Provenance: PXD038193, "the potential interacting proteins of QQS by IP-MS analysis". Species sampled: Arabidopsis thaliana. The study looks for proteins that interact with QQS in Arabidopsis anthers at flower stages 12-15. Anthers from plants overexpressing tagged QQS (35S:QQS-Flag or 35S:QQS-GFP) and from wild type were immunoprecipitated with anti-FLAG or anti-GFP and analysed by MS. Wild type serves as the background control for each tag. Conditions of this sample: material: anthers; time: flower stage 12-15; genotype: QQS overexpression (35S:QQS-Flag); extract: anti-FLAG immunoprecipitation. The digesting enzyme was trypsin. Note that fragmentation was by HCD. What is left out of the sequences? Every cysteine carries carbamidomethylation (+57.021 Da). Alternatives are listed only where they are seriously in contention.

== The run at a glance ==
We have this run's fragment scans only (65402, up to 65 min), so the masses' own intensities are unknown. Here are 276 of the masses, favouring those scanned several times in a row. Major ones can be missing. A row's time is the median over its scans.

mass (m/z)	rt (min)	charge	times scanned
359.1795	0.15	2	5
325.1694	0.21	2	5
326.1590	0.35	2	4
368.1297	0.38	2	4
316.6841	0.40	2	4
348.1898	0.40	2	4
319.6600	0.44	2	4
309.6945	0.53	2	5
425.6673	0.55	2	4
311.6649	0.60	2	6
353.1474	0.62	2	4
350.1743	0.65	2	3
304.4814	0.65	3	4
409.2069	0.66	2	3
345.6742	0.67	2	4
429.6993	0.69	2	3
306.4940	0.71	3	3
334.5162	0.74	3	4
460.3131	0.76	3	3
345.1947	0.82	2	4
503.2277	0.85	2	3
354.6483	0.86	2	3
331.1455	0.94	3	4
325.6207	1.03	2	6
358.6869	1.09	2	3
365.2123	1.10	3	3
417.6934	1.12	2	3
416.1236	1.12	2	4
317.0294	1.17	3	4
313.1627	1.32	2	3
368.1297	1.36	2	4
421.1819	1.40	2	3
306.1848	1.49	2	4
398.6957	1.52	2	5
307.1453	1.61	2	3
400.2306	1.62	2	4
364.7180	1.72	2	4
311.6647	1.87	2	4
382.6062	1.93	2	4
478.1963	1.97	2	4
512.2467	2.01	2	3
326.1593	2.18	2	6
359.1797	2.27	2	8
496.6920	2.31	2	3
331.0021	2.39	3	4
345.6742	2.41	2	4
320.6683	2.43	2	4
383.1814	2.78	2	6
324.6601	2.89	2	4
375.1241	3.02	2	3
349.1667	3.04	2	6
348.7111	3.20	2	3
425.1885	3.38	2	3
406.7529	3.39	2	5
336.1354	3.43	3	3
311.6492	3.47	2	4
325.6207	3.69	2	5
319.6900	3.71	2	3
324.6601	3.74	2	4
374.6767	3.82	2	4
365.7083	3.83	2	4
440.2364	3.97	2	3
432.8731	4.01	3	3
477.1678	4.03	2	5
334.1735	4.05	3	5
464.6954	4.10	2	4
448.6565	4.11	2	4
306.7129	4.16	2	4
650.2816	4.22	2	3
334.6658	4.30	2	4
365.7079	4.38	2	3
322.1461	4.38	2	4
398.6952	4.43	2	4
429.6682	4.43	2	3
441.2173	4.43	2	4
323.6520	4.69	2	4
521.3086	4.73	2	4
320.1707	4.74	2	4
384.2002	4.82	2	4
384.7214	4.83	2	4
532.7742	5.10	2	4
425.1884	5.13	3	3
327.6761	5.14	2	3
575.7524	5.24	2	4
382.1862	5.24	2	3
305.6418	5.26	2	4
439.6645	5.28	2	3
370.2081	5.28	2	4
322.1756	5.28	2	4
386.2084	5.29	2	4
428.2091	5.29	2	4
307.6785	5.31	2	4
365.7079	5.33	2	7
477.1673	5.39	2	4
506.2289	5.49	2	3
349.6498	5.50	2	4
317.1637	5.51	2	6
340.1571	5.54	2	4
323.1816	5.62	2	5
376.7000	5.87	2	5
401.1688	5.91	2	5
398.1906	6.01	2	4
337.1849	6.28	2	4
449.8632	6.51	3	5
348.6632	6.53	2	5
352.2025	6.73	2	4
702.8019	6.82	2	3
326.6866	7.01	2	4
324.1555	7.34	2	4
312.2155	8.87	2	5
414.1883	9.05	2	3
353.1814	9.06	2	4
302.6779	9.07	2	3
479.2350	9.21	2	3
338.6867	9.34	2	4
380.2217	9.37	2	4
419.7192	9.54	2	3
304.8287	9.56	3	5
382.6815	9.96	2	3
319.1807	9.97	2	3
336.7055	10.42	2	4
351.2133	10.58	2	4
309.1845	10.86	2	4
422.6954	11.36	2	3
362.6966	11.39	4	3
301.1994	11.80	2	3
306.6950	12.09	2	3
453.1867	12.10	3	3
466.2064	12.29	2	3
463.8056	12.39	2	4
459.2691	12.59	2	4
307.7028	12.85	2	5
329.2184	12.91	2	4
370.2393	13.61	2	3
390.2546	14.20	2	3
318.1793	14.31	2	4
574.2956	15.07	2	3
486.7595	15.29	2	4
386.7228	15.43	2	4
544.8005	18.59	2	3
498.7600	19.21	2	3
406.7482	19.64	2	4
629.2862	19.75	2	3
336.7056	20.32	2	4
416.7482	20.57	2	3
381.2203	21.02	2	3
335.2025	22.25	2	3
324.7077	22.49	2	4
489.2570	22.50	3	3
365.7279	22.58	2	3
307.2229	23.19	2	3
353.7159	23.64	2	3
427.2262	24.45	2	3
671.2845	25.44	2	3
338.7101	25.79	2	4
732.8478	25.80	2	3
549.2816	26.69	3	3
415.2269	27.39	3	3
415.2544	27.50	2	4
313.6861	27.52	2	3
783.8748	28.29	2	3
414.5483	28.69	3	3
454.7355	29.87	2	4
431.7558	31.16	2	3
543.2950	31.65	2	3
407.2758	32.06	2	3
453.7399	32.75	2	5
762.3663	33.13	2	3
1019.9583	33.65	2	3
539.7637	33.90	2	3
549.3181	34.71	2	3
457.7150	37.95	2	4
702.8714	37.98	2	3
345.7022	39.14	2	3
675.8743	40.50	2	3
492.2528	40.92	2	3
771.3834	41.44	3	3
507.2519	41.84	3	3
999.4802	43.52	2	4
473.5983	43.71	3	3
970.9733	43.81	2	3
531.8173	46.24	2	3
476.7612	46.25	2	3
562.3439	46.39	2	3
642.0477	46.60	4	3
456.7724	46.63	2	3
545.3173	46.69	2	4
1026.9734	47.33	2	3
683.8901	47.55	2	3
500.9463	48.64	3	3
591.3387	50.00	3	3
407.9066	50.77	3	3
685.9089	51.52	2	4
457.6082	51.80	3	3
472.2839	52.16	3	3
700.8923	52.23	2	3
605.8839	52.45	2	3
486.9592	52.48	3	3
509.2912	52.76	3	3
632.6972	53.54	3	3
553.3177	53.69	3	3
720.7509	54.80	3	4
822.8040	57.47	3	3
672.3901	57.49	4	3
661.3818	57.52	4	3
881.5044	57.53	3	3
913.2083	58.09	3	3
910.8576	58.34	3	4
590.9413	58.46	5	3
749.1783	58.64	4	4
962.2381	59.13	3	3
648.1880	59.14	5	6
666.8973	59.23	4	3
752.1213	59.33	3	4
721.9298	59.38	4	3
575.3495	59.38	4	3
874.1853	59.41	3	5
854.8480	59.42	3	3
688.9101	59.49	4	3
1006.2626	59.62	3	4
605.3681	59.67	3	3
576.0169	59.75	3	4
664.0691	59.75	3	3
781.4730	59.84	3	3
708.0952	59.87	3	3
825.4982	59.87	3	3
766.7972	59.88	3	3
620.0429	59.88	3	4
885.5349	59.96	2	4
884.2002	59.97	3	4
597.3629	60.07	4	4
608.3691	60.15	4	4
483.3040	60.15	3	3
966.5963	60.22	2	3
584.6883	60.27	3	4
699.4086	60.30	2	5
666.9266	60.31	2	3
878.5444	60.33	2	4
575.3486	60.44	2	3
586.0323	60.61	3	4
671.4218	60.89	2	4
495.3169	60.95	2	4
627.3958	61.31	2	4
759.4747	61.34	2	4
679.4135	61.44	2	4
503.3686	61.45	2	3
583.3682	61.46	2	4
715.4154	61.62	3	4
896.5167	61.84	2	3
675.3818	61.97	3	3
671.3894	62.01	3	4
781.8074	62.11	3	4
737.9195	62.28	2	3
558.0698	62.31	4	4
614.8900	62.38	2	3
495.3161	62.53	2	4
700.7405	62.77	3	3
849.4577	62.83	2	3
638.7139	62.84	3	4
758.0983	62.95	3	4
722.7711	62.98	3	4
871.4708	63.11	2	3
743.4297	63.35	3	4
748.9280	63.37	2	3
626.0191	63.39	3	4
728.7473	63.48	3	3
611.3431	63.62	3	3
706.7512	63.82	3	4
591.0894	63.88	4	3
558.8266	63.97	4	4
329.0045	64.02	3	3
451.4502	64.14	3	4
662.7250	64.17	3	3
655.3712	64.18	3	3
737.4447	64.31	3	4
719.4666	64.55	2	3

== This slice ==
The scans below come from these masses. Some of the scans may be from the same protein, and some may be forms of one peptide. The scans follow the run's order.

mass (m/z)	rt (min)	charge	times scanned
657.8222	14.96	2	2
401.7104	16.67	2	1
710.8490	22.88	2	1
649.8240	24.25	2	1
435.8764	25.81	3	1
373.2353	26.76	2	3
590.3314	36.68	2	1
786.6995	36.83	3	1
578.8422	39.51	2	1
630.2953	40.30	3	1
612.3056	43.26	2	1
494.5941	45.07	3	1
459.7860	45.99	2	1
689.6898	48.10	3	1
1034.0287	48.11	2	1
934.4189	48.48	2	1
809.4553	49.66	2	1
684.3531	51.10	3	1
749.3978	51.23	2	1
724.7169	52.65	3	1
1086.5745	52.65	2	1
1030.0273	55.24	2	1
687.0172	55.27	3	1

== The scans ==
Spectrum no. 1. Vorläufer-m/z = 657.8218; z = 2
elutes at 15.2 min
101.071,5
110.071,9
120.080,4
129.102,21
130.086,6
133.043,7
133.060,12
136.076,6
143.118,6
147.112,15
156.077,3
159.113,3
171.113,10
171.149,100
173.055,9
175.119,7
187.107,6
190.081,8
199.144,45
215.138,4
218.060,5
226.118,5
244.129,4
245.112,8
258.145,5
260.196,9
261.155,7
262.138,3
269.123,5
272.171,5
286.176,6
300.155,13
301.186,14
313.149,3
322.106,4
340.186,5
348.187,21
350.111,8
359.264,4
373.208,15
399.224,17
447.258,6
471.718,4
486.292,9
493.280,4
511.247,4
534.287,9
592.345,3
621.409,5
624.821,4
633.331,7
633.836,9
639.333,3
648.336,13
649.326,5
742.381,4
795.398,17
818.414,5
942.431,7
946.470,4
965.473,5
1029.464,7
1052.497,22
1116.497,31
Explained peaks:
y1 +K 147.112
y2 +N 261.155
y3 +S 348.187
y4 +V 447.258
y5 +S 534.287
y6 +N 648.336
y7 +F 795.398
y8 +M[+15.9949] 942.431
y8^2+ 471.718
y9 +S 1029.464
y10 +S 1116.497
b2 +VV 199.144
b3 +S 286.176
b4 +S 373.208
y1-18 129.102
y1-17 130.086
y2-17 244.129
y9-64 965.473
y10-64 1052.497
a2 171.149
int(VS-28) 159.113
int(VS) 187.107
int(SSM[+15.9949]) 322.106
immonium F 120.080
Putative peptide: VVSSM[+15.9949]FNSVSNK
Assignment confidence: 99%

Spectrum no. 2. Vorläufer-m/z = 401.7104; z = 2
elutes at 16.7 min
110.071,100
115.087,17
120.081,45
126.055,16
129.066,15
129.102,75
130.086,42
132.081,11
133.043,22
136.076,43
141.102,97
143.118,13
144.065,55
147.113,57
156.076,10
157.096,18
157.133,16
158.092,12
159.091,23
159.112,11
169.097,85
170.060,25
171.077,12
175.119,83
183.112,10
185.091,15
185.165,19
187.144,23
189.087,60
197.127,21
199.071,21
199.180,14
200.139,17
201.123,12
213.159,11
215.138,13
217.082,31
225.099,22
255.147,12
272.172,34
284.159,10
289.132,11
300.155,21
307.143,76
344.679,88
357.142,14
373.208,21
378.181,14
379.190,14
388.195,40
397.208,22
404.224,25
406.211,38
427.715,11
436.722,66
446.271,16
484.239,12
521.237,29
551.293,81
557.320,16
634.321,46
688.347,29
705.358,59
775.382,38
Explained peaks:
y1 +K 147.113
y2 +C 307.143
y3 +V 406.211
y4 +D 521.237
y5 +I 634.321
y6 +A 705.358
b2 +PA 169.097
b4 +ID 397.208
y1-18 129.102
y1-17 130.086
y2-18 289.132
a2 141.102
int(AID) 300.155
immonium C(cam) 133.043
Putative peptide: PAIDVCK
Assignment confidence: 99%

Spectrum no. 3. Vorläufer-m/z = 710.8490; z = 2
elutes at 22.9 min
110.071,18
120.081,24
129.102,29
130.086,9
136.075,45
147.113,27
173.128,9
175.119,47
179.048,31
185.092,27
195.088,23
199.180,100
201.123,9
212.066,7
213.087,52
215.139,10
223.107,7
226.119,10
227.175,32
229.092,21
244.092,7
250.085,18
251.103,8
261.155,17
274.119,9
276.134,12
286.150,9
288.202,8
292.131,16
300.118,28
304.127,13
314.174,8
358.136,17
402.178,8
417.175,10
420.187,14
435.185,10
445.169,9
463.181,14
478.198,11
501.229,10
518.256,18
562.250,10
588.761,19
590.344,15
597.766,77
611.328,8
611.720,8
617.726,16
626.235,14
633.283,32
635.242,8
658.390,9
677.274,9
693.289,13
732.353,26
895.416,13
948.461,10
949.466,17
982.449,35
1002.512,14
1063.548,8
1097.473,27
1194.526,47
Explained peaks:
y1 +K 147.113
y2 +N 261.155
y4 +QE 518.256
y5 +D 633.283
y6 +V 732.353
y7 +Y 895.416
y8 +S 982.449
y9 +D 1097.473
y10 +P 1194.526
y10^2+ 597.766
b2 +IL 227.175
y1-18 129.102
y1-17 130.086
y4-17 501.229
y10-18^2+ 588.761
a2 199.180
int(PD-28) 185.092
int(PD) 213.087
int(SY-28) 223.107
int(DQ) 244.092
int(SY) 251.103
int(PDS) 300.118
int(PDSY) 463.181
int(PDSYV) 562.250
int(PDSYVD) 677.274
immonium Y 136.075
Putative peptide: ILPDSYVDQENK
Assignment confidence: 99%

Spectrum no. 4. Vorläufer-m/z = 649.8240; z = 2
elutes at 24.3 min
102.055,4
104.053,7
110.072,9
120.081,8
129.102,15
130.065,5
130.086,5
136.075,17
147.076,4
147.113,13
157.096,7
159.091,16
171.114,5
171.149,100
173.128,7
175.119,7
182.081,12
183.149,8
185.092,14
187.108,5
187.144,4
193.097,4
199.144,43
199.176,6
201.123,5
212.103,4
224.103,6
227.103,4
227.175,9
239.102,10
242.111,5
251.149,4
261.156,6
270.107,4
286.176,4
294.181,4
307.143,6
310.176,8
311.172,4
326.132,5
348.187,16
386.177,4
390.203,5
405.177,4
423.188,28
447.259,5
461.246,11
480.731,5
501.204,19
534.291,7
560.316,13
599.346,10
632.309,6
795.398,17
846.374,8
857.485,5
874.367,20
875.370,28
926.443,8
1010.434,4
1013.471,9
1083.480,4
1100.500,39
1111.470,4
Compared with scan 1, this peptide measures about 16.00 Da lighter. Recurring here: scan 1's b2, b3, y1, y2, y3, y4, y5 and y7. Shifted by that mass: that scan's y8 to 926.443, y9 to 1013.471, y10 to 1100.500.
Explained peaks:
y1 +K 147.113
y2 +N 261.156
y3 +S 348.187
y4 +V 447.259
y5 +S 534.291
y7 +FN 795.398
y8 +M 926.443
y9 +S 1013.471
y10 +S 1100.500
b2 +VV 199.144
b3 +S 286.176
y1-18 129.102
y1-17 130.086
y10-17 1083.480
a2 171.149
int(VS) 187.108
int(VSSM) 405.177
immonium M 104.053
immonium F 120.081
Putative peptide: VVSSMFNSVSNK
Assignment confidence: 99%

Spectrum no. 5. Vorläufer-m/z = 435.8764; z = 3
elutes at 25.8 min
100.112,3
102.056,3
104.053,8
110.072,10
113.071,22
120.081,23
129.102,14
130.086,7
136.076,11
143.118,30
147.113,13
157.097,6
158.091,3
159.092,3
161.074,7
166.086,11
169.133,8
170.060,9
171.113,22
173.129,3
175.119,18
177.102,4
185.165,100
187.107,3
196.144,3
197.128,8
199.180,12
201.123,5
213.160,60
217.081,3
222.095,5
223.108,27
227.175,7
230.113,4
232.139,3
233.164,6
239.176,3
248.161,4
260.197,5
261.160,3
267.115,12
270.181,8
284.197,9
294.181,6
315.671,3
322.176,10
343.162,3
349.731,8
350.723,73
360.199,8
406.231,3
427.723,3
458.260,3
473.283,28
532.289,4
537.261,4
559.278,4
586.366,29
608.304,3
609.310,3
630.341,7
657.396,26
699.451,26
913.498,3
Explained peaks:
y1 +K 147.113
y2 +L 260.197
y9^2+ 559.278
y1-18 129.102
y1-17 130.086
a2 161.074
immonium E 102.056
immonium M 104.053
immonium H 110.072
immonium F 120.081
Putative peptide: GMSEFHEVELK
Assignment confidence: 90%

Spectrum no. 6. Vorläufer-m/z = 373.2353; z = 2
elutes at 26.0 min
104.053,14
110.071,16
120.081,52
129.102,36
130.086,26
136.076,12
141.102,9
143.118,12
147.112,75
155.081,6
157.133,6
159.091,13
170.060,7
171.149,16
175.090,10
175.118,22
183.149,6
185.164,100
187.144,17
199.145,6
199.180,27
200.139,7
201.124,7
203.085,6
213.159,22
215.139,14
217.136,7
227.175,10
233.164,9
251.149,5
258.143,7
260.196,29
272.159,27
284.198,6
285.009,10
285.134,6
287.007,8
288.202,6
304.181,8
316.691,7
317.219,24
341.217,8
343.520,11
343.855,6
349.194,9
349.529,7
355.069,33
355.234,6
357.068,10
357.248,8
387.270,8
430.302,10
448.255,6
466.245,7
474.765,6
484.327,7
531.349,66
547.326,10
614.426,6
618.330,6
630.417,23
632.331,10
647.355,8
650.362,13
Explained peaks:
y1 +K 147.112
y2 +L 260.196
y6 614.426
b2 +MA 203.085
y1-18 129.102
y1-17 130.086
a2 175.090
immonium M 104.053
Putative peptide: MAVIALK
Assignment confidence: 95%

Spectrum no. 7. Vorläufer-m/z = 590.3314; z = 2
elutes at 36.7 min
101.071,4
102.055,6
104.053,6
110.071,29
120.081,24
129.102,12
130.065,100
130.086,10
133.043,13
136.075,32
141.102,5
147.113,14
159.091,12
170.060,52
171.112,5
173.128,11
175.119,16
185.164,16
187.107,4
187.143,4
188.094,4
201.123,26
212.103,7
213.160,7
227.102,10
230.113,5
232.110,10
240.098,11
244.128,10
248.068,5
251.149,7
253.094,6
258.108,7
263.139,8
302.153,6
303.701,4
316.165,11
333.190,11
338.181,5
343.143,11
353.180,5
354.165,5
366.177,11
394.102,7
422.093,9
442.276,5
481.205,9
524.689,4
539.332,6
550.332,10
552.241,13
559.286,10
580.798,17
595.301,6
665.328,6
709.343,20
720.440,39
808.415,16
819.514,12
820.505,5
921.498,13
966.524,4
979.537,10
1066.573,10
Explained peaks:
y1 +R 175.119
y2 +Y 338.181
y4 +IV 550.332
y6 +GI 720.440
y7 +V 819.514
y8 +C 979.537
y9 +S 1066.573
b2 +IS 201.123
b3-18 343.143
a2 173.128
immonium C(cam) 133.043
immonium Y 136.075
Putative peptide: ISCVGIIVYR
Assignment confidence: 99%

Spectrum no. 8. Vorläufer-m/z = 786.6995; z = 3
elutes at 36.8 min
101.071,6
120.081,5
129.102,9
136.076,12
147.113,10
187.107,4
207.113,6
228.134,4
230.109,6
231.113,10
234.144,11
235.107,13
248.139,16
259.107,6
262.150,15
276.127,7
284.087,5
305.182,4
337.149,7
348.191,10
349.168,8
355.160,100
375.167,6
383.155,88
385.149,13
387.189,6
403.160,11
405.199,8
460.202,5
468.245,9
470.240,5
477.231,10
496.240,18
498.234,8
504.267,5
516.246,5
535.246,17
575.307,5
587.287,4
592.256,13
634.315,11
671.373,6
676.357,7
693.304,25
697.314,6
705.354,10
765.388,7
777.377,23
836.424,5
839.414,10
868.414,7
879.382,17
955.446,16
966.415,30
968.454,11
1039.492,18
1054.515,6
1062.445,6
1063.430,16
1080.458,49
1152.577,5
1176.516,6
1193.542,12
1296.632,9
Explained peaks:
y2 +SR 262.150
y5 +GTD 535.246
y6 +V 634.315
y7 +A 705.354
y8 +Y 868.414
y9 +S 955.446
y10 +V 1054.515
b12 1176.516
immonium Q 101.071
immonium Y 136.076
Putative peptide: SALCEATGADVTQVSYAVGTDSR
Assignment confidence: 90%

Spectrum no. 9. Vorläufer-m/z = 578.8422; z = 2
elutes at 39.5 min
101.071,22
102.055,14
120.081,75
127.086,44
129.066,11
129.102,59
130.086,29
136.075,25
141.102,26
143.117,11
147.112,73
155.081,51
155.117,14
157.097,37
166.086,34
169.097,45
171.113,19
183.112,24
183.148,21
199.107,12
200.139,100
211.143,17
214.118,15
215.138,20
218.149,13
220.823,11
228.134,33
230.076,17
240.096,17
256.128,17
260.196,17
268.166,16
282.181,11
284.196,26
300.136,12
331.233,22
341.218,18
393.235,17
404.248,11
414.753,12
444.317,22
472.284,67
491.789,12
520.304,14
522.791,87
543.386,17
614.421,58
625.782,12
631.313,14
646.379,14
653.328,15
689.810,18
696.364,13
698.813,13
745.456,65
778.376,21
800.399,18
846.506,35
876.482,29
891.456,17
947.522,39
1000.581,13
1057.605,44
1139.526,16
Relative to scan 6, this peptide measures about 411.21 Da heavier. Shared peaks include scan 6's y1, y2 and y6.
Explained peaks:
y1 +K 147.112
y2 +L 260.196
y3 +A 331.233
y4 +I 444.317
y5 +V 543.386
y6 +A 614.421
y7 +M 745.456
y8 +T 846.506
y9^2+ +P 472.284
y10 +G 1000.581
y11 +G 1057.605
b2 +VG 157.097
b3 +G 214.118
y1-17 130.086
y8-18^2+ 414.753
y10-18^2+ 491.789
y11-18^2+ 520.304
a2 129.102
int(GPT) 256.128
int(AVI) 284.196
Putative peptide: VGGPTMAVIALK
Assignment confidence: 99%

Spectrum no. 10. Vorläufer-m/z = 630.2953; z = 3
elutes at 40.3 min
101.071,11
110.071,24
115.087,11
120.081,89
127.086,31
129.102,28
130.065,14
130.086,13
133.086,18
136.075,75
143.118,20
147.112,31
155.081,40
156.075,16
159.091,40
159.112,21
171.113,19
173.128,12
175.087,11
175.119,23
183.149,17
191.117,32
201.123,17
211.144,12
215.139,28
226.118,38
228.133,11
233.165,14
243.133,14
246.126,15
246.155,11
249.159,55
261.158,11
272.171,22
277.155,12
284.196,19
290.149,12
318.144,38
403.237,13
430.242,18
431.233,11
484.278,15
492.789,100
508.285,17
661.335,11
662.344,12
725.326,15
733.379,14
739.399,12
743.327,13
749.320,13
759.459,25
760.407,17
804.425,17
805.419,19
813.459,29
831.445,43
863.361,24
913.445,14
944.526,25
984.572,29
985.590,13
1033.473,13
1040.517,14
Explained peaks:
y1 +R 175.119
y2 +A 246.155
y6 749.320
y7 +N 863.361
y9 +GI 1033.473
b6 743.327
b8 +IG 913.445
b6-18 725.326
immonium H 110.071
immonium F 120.081
Putative peptide: HEFLESIGINCDEVAR
Assignment confidence: 90%

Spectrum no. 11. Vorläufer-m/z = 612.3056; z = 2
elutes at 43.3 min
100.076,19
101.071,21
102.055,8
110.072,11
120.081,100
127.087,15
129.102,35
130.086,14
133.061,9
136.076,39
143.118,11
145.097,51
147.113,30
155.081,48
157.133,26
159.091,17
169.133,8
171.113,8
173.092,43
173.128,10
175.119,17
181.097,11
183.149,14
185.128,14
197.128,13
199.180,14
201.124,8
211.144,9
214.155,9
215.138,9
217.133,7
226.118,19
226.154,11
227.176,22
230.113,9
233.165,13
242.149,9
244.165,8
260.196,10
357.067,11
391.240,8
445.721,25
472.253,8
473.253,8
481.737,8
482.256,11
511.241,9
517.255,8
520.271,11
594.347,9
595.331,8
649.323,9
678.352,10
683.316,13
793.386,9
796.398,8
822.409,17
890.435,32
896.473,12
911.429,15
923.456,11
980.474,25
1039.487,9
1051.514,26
Explained peaks:
y1 +R 175.119
y5 683.316
y6 +L 796.398
y7 +D 911.429
y8 +Q 1039.487
b2 +AL 185.128
y8-18^2+ 511.241
a2 157.133
immonium Q 101.071
immonium Y 136.076
Putative peptide: ALQDLYDVMR
Assignment confidence: 90%

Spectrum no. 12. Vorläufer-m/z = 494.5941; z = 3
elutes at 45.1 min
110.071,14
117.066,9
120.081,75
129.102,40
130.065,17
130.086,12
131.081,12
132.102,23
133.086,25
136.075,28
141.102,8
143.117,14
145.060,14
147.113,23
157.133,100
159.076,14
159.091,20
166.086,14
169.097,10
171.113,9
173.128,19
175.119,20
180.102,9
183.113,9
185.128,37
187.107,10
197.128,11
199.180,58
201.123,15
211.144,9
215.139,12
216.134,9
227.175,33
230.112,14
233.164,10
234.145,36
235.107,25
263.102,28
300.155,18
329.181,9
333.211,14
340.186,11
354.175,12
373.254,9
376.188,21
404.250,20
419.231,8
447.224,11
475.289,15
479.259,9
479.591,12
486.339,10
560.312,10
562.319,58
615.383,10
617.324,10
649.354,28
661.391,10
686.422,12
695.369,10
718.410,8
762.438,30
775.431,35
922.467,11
Explained peaks:
y1 +K 147.113
y2 +S 234.145
y3 +V 333.211
y4 +A 404.250
y5 +A 475.289
y6 +S 562.319
y7 +V 661.391
y8 +G 718.410
y9 +G 775.431
y10 +M[+15.9949] 922.467
b2 +AL 185.128
b3 +D 300.155
b4 +F 447.224
b5 +L 560.312
y1-18 129.102
y1-17 130.086
y2-18 216.134
a2 157.133
a4 419.231
int(SA-28) 131.081
int(AV-28) 143.117
int(SA) 159.076
int(VS-18) 169.097
int(AV) 171.113
int(VS) 187.107
int(SAA) 230.112
int(DF-28) 235.107
int(DF) 263.102
int(VSAA) 329.181
int(LDF) 376.188
immonium F 120.081
Putative peptide: ALDFLM[+15.9949]GGVSAAVSK
Assignment confidence: 99%

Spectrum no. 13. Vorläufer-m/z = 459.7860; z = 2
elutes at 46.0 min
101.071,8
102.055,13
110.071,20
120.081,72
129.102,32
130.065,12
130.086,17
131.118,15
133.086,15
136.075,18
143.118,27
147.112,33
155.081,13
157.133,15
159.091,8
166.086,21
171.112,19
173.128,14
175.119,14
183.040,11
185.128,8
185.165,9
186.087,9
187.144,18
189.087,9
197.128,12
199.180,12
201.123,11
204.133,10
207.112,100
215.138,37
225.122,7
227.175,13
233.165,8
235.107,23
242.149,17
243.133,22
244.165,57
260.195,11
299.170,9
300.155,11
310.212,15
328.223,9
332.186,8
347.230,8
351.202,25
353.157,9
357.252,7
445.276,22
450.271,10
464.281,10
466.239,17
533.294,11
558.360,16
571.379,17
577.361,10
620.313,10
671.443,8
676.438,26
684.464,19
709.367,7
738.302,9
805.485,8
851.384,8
Explained peaks:
y1 +K 147.112
y2 +G 204.133
y3 +F 351.202
y4 +V 450.271
y6 +LI 676.438
y7 +Q[+0.9840] 805.485
b2 +LQ[+0.9840] 243.133
y1-18 129.102
y1-17 130.086
b2-18 225.122
a2 215.138
a3 328.223
immonium F 120.081
Putative peptide: LQ[+0.9840]LIVFGK
Assignment confidence: 90%
Not ruled out: LEVLLGFK 10%

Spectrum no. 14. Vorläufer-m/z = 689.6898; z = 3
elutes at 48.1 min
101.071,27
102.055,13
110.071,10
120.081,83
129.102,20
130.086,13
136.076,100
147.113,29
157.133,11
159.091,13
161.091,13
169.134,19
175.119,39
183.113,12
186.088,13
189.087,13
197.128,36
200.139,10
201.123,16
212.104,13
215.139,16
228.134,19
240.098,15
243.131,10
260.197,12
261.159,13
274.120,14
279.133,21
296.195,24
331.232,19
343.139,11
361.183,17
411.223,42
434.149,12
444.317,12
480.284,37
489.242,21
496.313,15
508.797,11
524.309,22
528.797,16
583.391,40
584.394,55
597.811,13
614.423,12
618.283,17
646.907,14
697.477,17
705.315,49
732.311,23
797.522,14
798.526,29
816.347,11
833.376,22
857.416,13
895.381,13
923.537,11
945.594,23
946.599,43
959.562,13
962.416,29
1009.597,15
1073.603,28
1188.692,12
Relative to scan 9, this peptide measures about 910.38 Da heavier. Recurring here: that scan's y1, y2, y3, y4 and y6.
Explained peaks:
y1 +K 147.113
y2 +L 260.197
y3 +A 331.232
y4 +I 444.317
y6 +AV 614.423
y9 +PTM[+15.9949] 959.562
y9^2+ 480.284
y10^2+ +G 508.797
y11 +G 1073.603
b2 +IC 274.120
b3 +C 434.149
b7 732.311
b8 +Y 895.381
y1-18 129.102
y1-17 130.086
y11-64 1009.597
y11-17^2+ 528.797
int(GAG) 186.088
int(GGP) 212.104
immonium Y 136.076
Putative peptide: ICCIGAGYVGGPTM[+15.9949]AVIALK
Assignment confidence: 99%
Likely co-fragmented peptide: VTQWNLDFVEQSEQADR [z=3] - y1 175.119, b2 201.123, y3 361.183, y4 489.242, y5 618.283, y6 705.315, y7 833.376, b7 857.416, y8 962.416

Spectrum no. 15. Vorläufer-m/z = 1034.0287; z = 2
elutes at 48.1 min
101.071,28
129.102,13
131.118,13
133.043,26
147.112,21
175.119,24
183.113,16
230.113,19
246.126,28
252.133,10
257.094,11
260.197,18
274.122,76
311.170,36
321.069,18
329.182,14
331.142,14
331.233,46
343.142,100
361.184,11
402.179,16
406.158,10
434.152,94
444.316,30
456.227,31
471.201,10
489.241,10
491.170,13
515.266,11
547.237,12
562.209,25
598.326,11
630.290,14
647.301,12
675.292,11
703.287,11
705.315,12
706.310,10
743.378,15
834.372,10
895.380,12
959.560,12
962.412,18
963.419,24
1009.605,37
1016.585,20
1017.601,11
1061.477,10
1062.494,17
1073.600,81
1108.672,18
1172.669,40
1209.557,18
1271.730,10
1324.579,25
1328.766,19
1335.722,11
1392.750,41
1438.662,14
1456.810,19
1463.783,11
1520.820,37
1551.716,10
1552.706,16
The same neutral mass as scan 14, at another charge and at about the same time. Shared peaks include that scan's b3, b8, y1, y2, y3, y4, y9 and y11.
Explained peaks:
y1 +K 147.112
y2 +L 260.197
y3 +A 331.233
y4 +I 444.316
y9 959.560
y10 +G 1016.585
y11 +G 1073.600
y12 +V 1172.669
y13 +Y 1335.722
y14 +G 1392.750
y15 +A 1463.783
y16 +G 1520.820
b2 +IC 274.122
b3 +C 434.152
b4 +I 547.237
b6 +GA 675.292
b8 +GY 895.380
y1-18 129.102
y11-64 1009.605
y12-64 1108.672
y13-64 1271.730
y16-64 1456.810
a2 246.126
a3 406.158
a6 647.301
int(VGGP) 311.170
int(CC) 321.069
int(CIG) 331.142
int(CIGA) 402.179
int(CCIG) 491.170
immonium C(cam) 133.043
Putative peptide: ICCIGAGYVGGPTM[+15.9949]AVIALK
Assignment confidence: 99%
Likely co-fragmented peptide: VTQWNLDFVEQSEQADR [z=2] - y1 175.119, b3 329.182, y3 361.184, y4 489.241, y6 705.315, y8 962.412, y9 1061.477

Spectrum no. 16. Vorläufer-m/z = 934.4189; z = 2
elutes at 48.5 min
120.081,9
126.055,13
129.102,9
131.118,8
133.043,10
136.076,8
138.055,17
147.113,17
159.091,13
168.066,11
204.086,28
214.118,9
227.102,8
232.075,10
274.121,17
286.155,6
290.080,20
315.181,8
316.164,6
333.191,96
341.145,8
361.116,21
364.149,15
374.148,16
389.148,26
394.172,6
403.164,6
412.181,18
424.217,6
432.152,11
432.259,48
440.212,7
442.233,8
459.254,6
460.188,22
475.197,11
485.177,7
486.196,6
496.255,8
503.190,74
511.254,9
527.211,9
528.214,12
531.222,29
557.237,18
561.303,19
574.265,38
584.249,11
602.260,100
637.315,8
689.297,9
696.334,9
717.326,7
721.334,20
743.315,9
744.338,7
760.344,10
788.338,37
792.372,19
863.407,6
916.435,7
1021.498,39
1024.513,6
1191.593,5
Explained peaks:
y1 +K 147.113
y2 +W 333.191
y3 +Y 496.255
y5 +AE 696.334
y8 +PEV 1021.498
y8^2+ 511.254
y10 +GL 1191.593
b2 +IC 274.121
b3 +E 403.164
y1-18 129.102
y2-18 315.181
y2-17 316.164
int(AEY) 364.149
immonium C(cam) 133.043
immonium Y 136.076
immonium W 159.091
Putative peptide: ICECNGLPEVAEYWK
Assignment confidence: 99%

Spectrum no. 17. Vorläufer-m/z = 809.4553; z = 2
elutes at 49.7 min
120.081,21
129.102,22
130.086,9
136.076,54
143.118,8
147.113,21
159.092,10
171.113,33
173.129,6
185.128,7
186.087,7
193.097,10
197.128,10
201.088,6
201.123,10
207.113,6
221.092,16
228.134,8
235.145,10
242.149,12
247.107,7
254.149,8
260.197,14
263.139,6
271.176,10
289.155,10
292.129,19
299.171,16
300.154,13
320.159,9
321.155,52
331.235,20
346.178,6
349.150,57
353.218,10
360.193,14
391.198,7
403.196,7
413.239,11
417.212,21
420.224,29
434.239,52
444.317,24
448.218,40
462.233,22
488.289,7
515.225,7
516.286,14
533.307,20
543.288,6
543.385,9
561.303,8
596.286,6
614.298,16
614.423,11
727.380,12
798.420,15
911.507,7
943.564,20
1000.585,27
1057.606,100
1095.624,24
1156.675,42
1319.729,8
Compared with scan 9, this peptide measures about 461.23 Da heavier. Shared peaks include scan 9's y1, y2, y3, y4, y5, y6, y10 and y11.
Explained peaks:
y1 +K 147.113
y2 +L 260.197
y3 +A 331.235
y4 +I 444.317
y5 +V 543.385
y6 +A 614.423
y9 +PTM 943.564
y10 +G 1000.585
y11 +G 1057.606
y12 +V 1156.675
y13 +Y 1319.729
b2 +IG 171.113
b3 +A 242.149
b4 +G 299.171
b5 +Y 462.233
b6 +V 561.303
y1-18 129.102
y1-17 130.086
b6-18 543.288
a2 143.118
a4 271.176
a5 434.239
a6 533.307
int(IA) 185.128
int(GAG) 186.087
int(GY-28) 193.097
int(GY) 221.092
int(YV-28) 235.145
int(YV) 263.139
int(AGY) 292.129
int(GYV) 320.159
int(GAGY) 349.150
int(AGYV) 391.198
immonium Y 136.076
Putative peptide: IGAGYVGGPTMAVIALK
Assignment confidence: 99%

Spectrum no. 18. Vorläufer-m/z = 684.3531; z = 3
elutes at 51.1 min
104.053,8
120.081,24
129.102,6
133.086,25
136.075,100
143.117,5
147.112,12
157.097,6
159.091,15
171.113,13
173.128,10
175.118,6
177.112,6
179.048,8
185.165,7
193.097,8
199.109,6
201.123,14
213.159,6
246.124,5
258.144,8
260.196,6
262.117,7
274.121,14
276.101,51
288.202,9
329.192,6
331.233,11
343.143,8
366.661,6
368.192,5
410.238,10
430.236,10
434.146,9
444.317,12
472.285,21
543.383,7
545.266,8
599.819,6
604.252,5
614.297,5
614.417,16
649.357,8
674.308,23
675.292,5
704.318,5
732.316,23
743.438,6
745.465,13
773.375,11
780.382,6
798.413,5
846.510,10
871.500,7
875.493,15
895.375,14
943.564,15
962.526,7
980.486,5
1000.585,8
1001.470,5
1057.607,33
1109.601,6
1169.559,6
Compared with scan 15, the neutral mass is about 16.01 Da lighter. Shared peaks include that scan's b2, b3, b6, b8, y1, y2, y3 and y4. Shifted by that mass: that scan's y9 to 943.564, y10 to 1000.585, y11 to 1057.607.
Explained peaks:
y1 +K 147.112
y2 +L 260.196
y3 +A 331.233
y4 +I 444.317
y5 +V 543.383
y6 +A 614.417
y7 +M 745.465
y8 +T 846.510
y9 +P 943.564
y9^2+ 472.285
y10 +G 1000.585
y11 +G 1057.607
b2 +IC 274.121
b3 +C 434.146
b5 +IG 604.252
b6 +A 675.292
b7 +G 732.316
b8 +Y 895.375
y1-18 129.102
a2 246.124
a7 704.318
int(IG-28) 143.117
int(VG) 157.097
int(IG) 171.113
int(VI-28) 185.165
int(PT) 199.109
int(VI) 213.159
immonium M 104.053
immonium Y 136.075
Putative peptide: ICCIGAGYVGGPTMAVIALK
Assignment confidence: 99%

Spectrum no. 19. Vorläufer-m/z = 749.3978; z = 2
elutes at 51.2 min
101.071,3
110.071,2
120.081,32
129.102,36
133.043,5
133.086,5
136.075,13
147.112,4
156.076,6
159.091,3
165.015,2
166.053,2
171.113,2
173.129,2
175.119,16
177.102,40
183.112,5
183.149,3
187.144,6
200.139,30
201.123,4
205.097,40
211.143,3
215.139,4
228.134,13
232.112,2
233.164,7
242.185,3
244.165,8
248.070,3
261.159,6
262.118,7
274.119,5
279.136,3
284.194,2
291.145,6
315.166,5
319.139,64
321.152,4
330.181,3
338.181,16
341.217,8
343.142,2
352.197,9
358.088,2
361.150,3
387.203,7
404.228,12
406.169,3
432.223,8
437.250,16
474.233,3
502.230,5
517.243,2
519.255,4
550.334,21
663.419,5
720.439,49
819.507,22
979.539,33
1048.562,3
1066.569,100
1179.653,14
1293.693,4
Compared with scan 7, this peptide measures about 318.13 Da heavier. The peaks in common include scan 7's y1, y2, y4, y6, y7, y8 and y9. Moved by the same mass: that scan's b2 to 519.255 (b5 here).
Explained peaks:
y1 +R 175.119
y2 +Y 338.181
y3 +V 437.250
y4 +I 550.334
y5 +I 663.419
y6 +G 720.439
y7 +V 819.507
y8 +C 979.539
y9 +S 1066.569
y10 +I 1179.653
y11 +N 1293.693
b2 +GF 205.097
b3 +N 319.139
b4 +I 432.223
b5 +S 519.255
y2-17 321.152
y9-18 1048.562
b5-17 502.230
a2 177.102
a3 291.145
a4 404.228
int(GI) 171.113
int(IS-28) 173.129
int(IS-18) 183.112
int(NI-28) 200.139
int(IS) 201.123
int(NI) 228.134
int(SC) 248.070
int(FN) 262.118
int(GII) 284.194
int(NIS) 315.166
int(ISC-18) 343.142
int(ISC) 361.150
immonium F 120.081
immonium C(cam) 133.043
immonium Y 136.075
Putative peptide: GFNISCVGIIVYR
Assignment confidence: 99%

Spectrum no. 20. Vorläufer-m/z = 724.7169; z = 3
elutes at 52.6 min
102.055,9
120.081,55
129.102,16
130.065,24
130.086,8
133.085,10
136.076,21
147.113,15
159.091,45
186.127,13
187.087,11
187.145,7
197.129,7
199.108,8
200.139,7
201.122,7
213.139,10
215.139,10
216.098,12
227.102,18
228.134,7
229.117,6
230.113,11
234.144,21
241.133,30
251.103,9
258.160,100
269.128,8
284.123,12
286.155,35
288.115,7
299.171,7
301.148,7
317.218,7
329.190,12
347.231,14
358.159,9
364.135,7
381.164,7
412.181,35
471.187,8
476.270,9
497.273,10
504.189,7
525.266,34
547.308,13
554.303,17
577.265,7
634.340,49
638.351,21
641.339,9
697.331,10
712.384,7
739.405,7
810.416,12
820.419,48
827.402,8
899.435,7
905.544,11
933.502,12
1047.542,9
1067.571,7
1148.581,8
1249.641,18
Explained peaks:
y1 +K 147.113
y2 +S 234.144
y3 +L 347.231
y4 +E 476.270
y5 +A 547.308
y6 +S 634.340
y7 +W 820.419
y8 +L 933.502
y9 +N 1047.542
y11 +TT 1249.641
b2 +WV 286.155
b6 697.331
b7 +I 810.416
y1-18 129.102
y1-17 130.086
a2 258.160
int(IT-28) 187.145
int(VP) 197.129
int(PE-28) 199.108
int(NL-28) 200.139
int(LS) 201.122
int(IT) 215.139
int(TN) 216.098
int(PE) 227.102
int(NL) 228.134
int(PEG) 284.123
int(GQI) 299.171
int(PEGQ) 412.181
int(PEGQI) 525.266
int(PEGQII) 638.351
immonium E 102.055
immonium W 159.091
Putative peptide: WVPEGQIITTNLWSAELSK
Assignment confidence: 99%

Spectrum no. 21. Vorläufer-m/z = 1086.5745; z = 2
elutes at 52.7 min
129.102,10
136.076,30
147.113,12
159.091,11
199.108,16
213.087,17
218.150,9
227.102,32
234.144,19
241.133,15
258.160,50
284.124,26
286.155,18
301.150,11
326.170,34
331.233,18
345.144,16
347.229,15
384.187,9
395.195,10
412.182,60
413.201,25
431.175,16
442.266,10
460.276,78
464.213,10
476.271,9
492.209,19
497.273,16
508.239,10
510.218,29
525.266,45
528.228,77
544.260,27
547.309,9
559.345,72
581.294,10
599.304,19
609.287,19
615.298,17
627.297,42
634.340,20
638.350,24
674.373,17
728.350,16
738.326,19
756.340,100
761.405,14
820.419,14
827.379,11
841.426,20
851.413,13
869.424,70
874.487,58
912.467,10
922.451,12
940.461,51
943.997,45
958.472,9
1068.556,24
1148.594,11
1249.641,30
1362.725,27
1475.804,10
The same neutral mass as scan 20, at another charge and at about the same time. Shared peaks include that scan's y1, y2, y3, y4, y5, y6, y7 and y11.
Explained peaks:
y1 +K 147.113
y2 +S 234.144
y3 +L 347.229
y4 +E 476.271
y5 +A 547.309
y6 +S 634.340
y7 +W 820.419
y10 +TNL 1148.594
y11 +T 1249.641
y12 +I 1362.725
y13 +I 1475.804
y17^2+ 943.997
b2 +WV 286.155
y1-18 129.102
a2 258.160
immonium W 159.091
Putative peptide: WVPEGQIITTNLWSAELSK
Assignment confidence: 99%

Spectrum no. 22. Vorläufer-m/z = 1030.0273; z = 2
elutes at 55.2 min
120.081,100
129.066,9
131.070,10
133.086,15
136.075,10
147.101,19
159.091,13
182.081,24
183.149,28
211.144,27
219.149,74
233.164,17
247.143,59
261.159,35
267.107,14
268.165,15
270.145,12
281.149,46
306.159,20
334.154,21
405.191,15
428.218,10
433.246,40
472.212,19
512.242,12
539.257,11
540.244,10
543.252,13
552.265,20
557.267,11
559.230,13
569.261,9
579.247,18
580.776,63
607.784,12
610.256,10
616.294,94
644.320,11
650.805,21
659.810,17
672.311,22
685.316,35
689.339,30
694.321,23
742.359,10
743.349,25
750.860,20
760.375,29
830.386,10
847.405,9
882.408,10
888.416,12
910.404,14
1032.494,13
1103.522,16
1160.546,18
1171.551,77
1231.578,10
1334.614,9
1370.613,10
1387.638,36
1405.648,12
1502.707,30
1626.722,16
Explained peaks:
y1 +Y 182.081
y2 +V 281.149
y3 +F 428.218
b2 +WF 334.154
b3 +A 405.191
b6 +GNL 689.339
b7 +A 760.375
b8 +S 847.405
b11 +GGA 1032.494
b12 +A 1103.522
b13 +G 1160.546
b14 +A 1231.578
b16 +SS 1405.648
b5-17 559.230
b6-17 672.311
b7-18 742.359
b7-17 743.349
b8-17 830.386
b16-18 1387.638
a2 306.159
immonium F 120.081
immonium Y 136.075
immonium W 159.091
Putative peptide: WFAGNLASGGAAGASSLLFVY
Assignment confidence: 90%

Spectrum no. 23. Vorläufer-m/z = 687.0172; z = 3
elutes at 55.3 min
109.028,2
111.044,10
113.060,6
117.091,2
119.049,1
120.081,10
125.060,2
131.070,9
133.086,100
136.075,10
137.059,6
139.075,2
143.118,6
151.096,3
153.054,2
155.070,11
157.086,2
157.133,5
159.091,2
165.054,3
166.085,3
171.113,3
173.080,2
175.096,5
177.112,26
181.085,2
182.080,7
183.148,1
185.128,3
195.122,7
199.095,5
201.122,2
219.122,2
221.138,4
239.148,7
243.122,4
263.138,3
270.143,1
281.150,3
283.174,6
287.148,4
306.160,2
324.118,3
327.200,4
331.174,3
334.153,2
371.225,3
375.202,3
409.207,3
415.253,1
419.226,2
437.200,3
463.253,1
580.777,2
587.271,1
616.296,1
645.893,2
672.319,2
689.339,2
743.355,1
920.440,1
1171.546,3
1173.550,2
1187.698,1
Same neutral mass as scan 22, in a different charge state and at about the same time. Recurring here: scan 22's b2, b6, y1 and y2.
Explained peaks:
y1 +Y 182.080
y2 +V 281.150
b2 +WF 334.153
b6 689.339
y2-18 263.138
b6-17 672.319
b7-17 743.355
a2 306.160
immonium F 120.081
immonium Y 136.075
immonium W 159.091
Putative peptide: WFAGNLASGGAAGASSLLFVY
Assignment confidence: 60%
Not ruled out: anything else 40%

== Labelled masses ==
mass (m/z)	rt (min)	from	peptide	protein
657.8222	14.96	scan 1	VVSSM[+15.9949]FNSVSNK	UGD2
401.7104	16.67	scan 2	PAIDVCK	UGD2 (or a close relative)
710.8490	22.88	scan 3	ILPDSYVDQENK	MORF5
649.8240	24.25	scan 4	VVSSMFNSVSNK	UGD2
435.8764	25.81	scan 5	GMSEFHEVELK	ALT3
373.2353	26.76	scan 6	MAVIALK	UGD2 (or a close relative)
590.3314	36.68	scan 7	ISCVGIIVYR	AAC1
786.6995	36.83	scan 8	SALCEATGADVTQVSYAVGTDSR	UGD2
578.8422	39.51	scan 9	VGGPTMAVIALK	UGD2 (or a close relative)
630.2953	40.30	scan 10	HEFLESIGINCDEVAR	ALT3 (or a close relative)
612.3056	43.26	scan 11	ALQDLYDVMR	CALS9
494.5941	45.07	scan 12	ALDFLM[+15.9949]GGVSAAVSK	AAC1
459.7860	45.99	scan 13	LQ[+0.9840]LIVFGK	AAC1 (or a close relative)
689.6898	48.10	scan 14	ICCIGAGYVGGPTM[+15.9949]AVIALK	UGD2 (or a close relative)
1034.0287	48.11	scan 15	ICCIGAGYVGGPTM[+15.9949]AVIALK	UGD2 (or a close relative)
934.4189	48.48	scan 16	ICECNGLPEVAEYWK	UGD2 (or a close relative)
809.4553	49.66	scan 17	IGAGYVGGPTMAVIALK	UGD2 (or a close relative)
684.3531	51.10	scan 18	ICCIGAGYVGGPTMAVIALK	UGD2 (or a close relative)
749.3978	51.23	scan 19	GFNISCVGIIVYR	AAC1
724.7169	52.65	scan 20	WVPEGQIITTNLWSAELSK	UGD2 (or a close relative)
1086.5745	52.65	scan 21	WVPEGQIITTNLWSAELSK	UGD2 (or a close relative)
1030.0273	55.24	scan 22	WFAGNLASGGAAGASSLLFVY	AAC1 (or a close relative)
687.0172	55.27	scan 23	WFAGNLASGGAAGASSLLFVY (uncertain)	AAC1 (or a close relative), if the peptide is right

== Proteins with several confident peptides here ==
- Scans 1, 2, 4, 6, 8, 9, 14, 15, 16, 17, 18, 20 and 21: 9 peptides of UDP-glucose 6-dehydrogenase 2 (UGD2, Q9LIA8). These scans cover residues 4-23, 198-216, 234-256, 283-297, 314-325 and 345-351 of its 480 residues. 7 of the peptides could also come from a close relative.
- Scans 5 and 10: 2 peptides of Acyl-acyl carrier protein thioesterase ATL3, chloroplastic (ALT3, Q8W583). These scans cover residues 49-59 and 85-100 of its 190 residues. 1 of the peptides could also come from a close relative.
- Scans 7, 12, 13, 19 and 22: 5 peptides of ADP,ATP carrier protein 1, mitochondrial (AAC1, P31167). These scans cover residues 81-95, 184-204, 251-263 and 367-374 of its 381 residues. 2 of the peptides could also come from a close relative. Scan 23 may belong here too.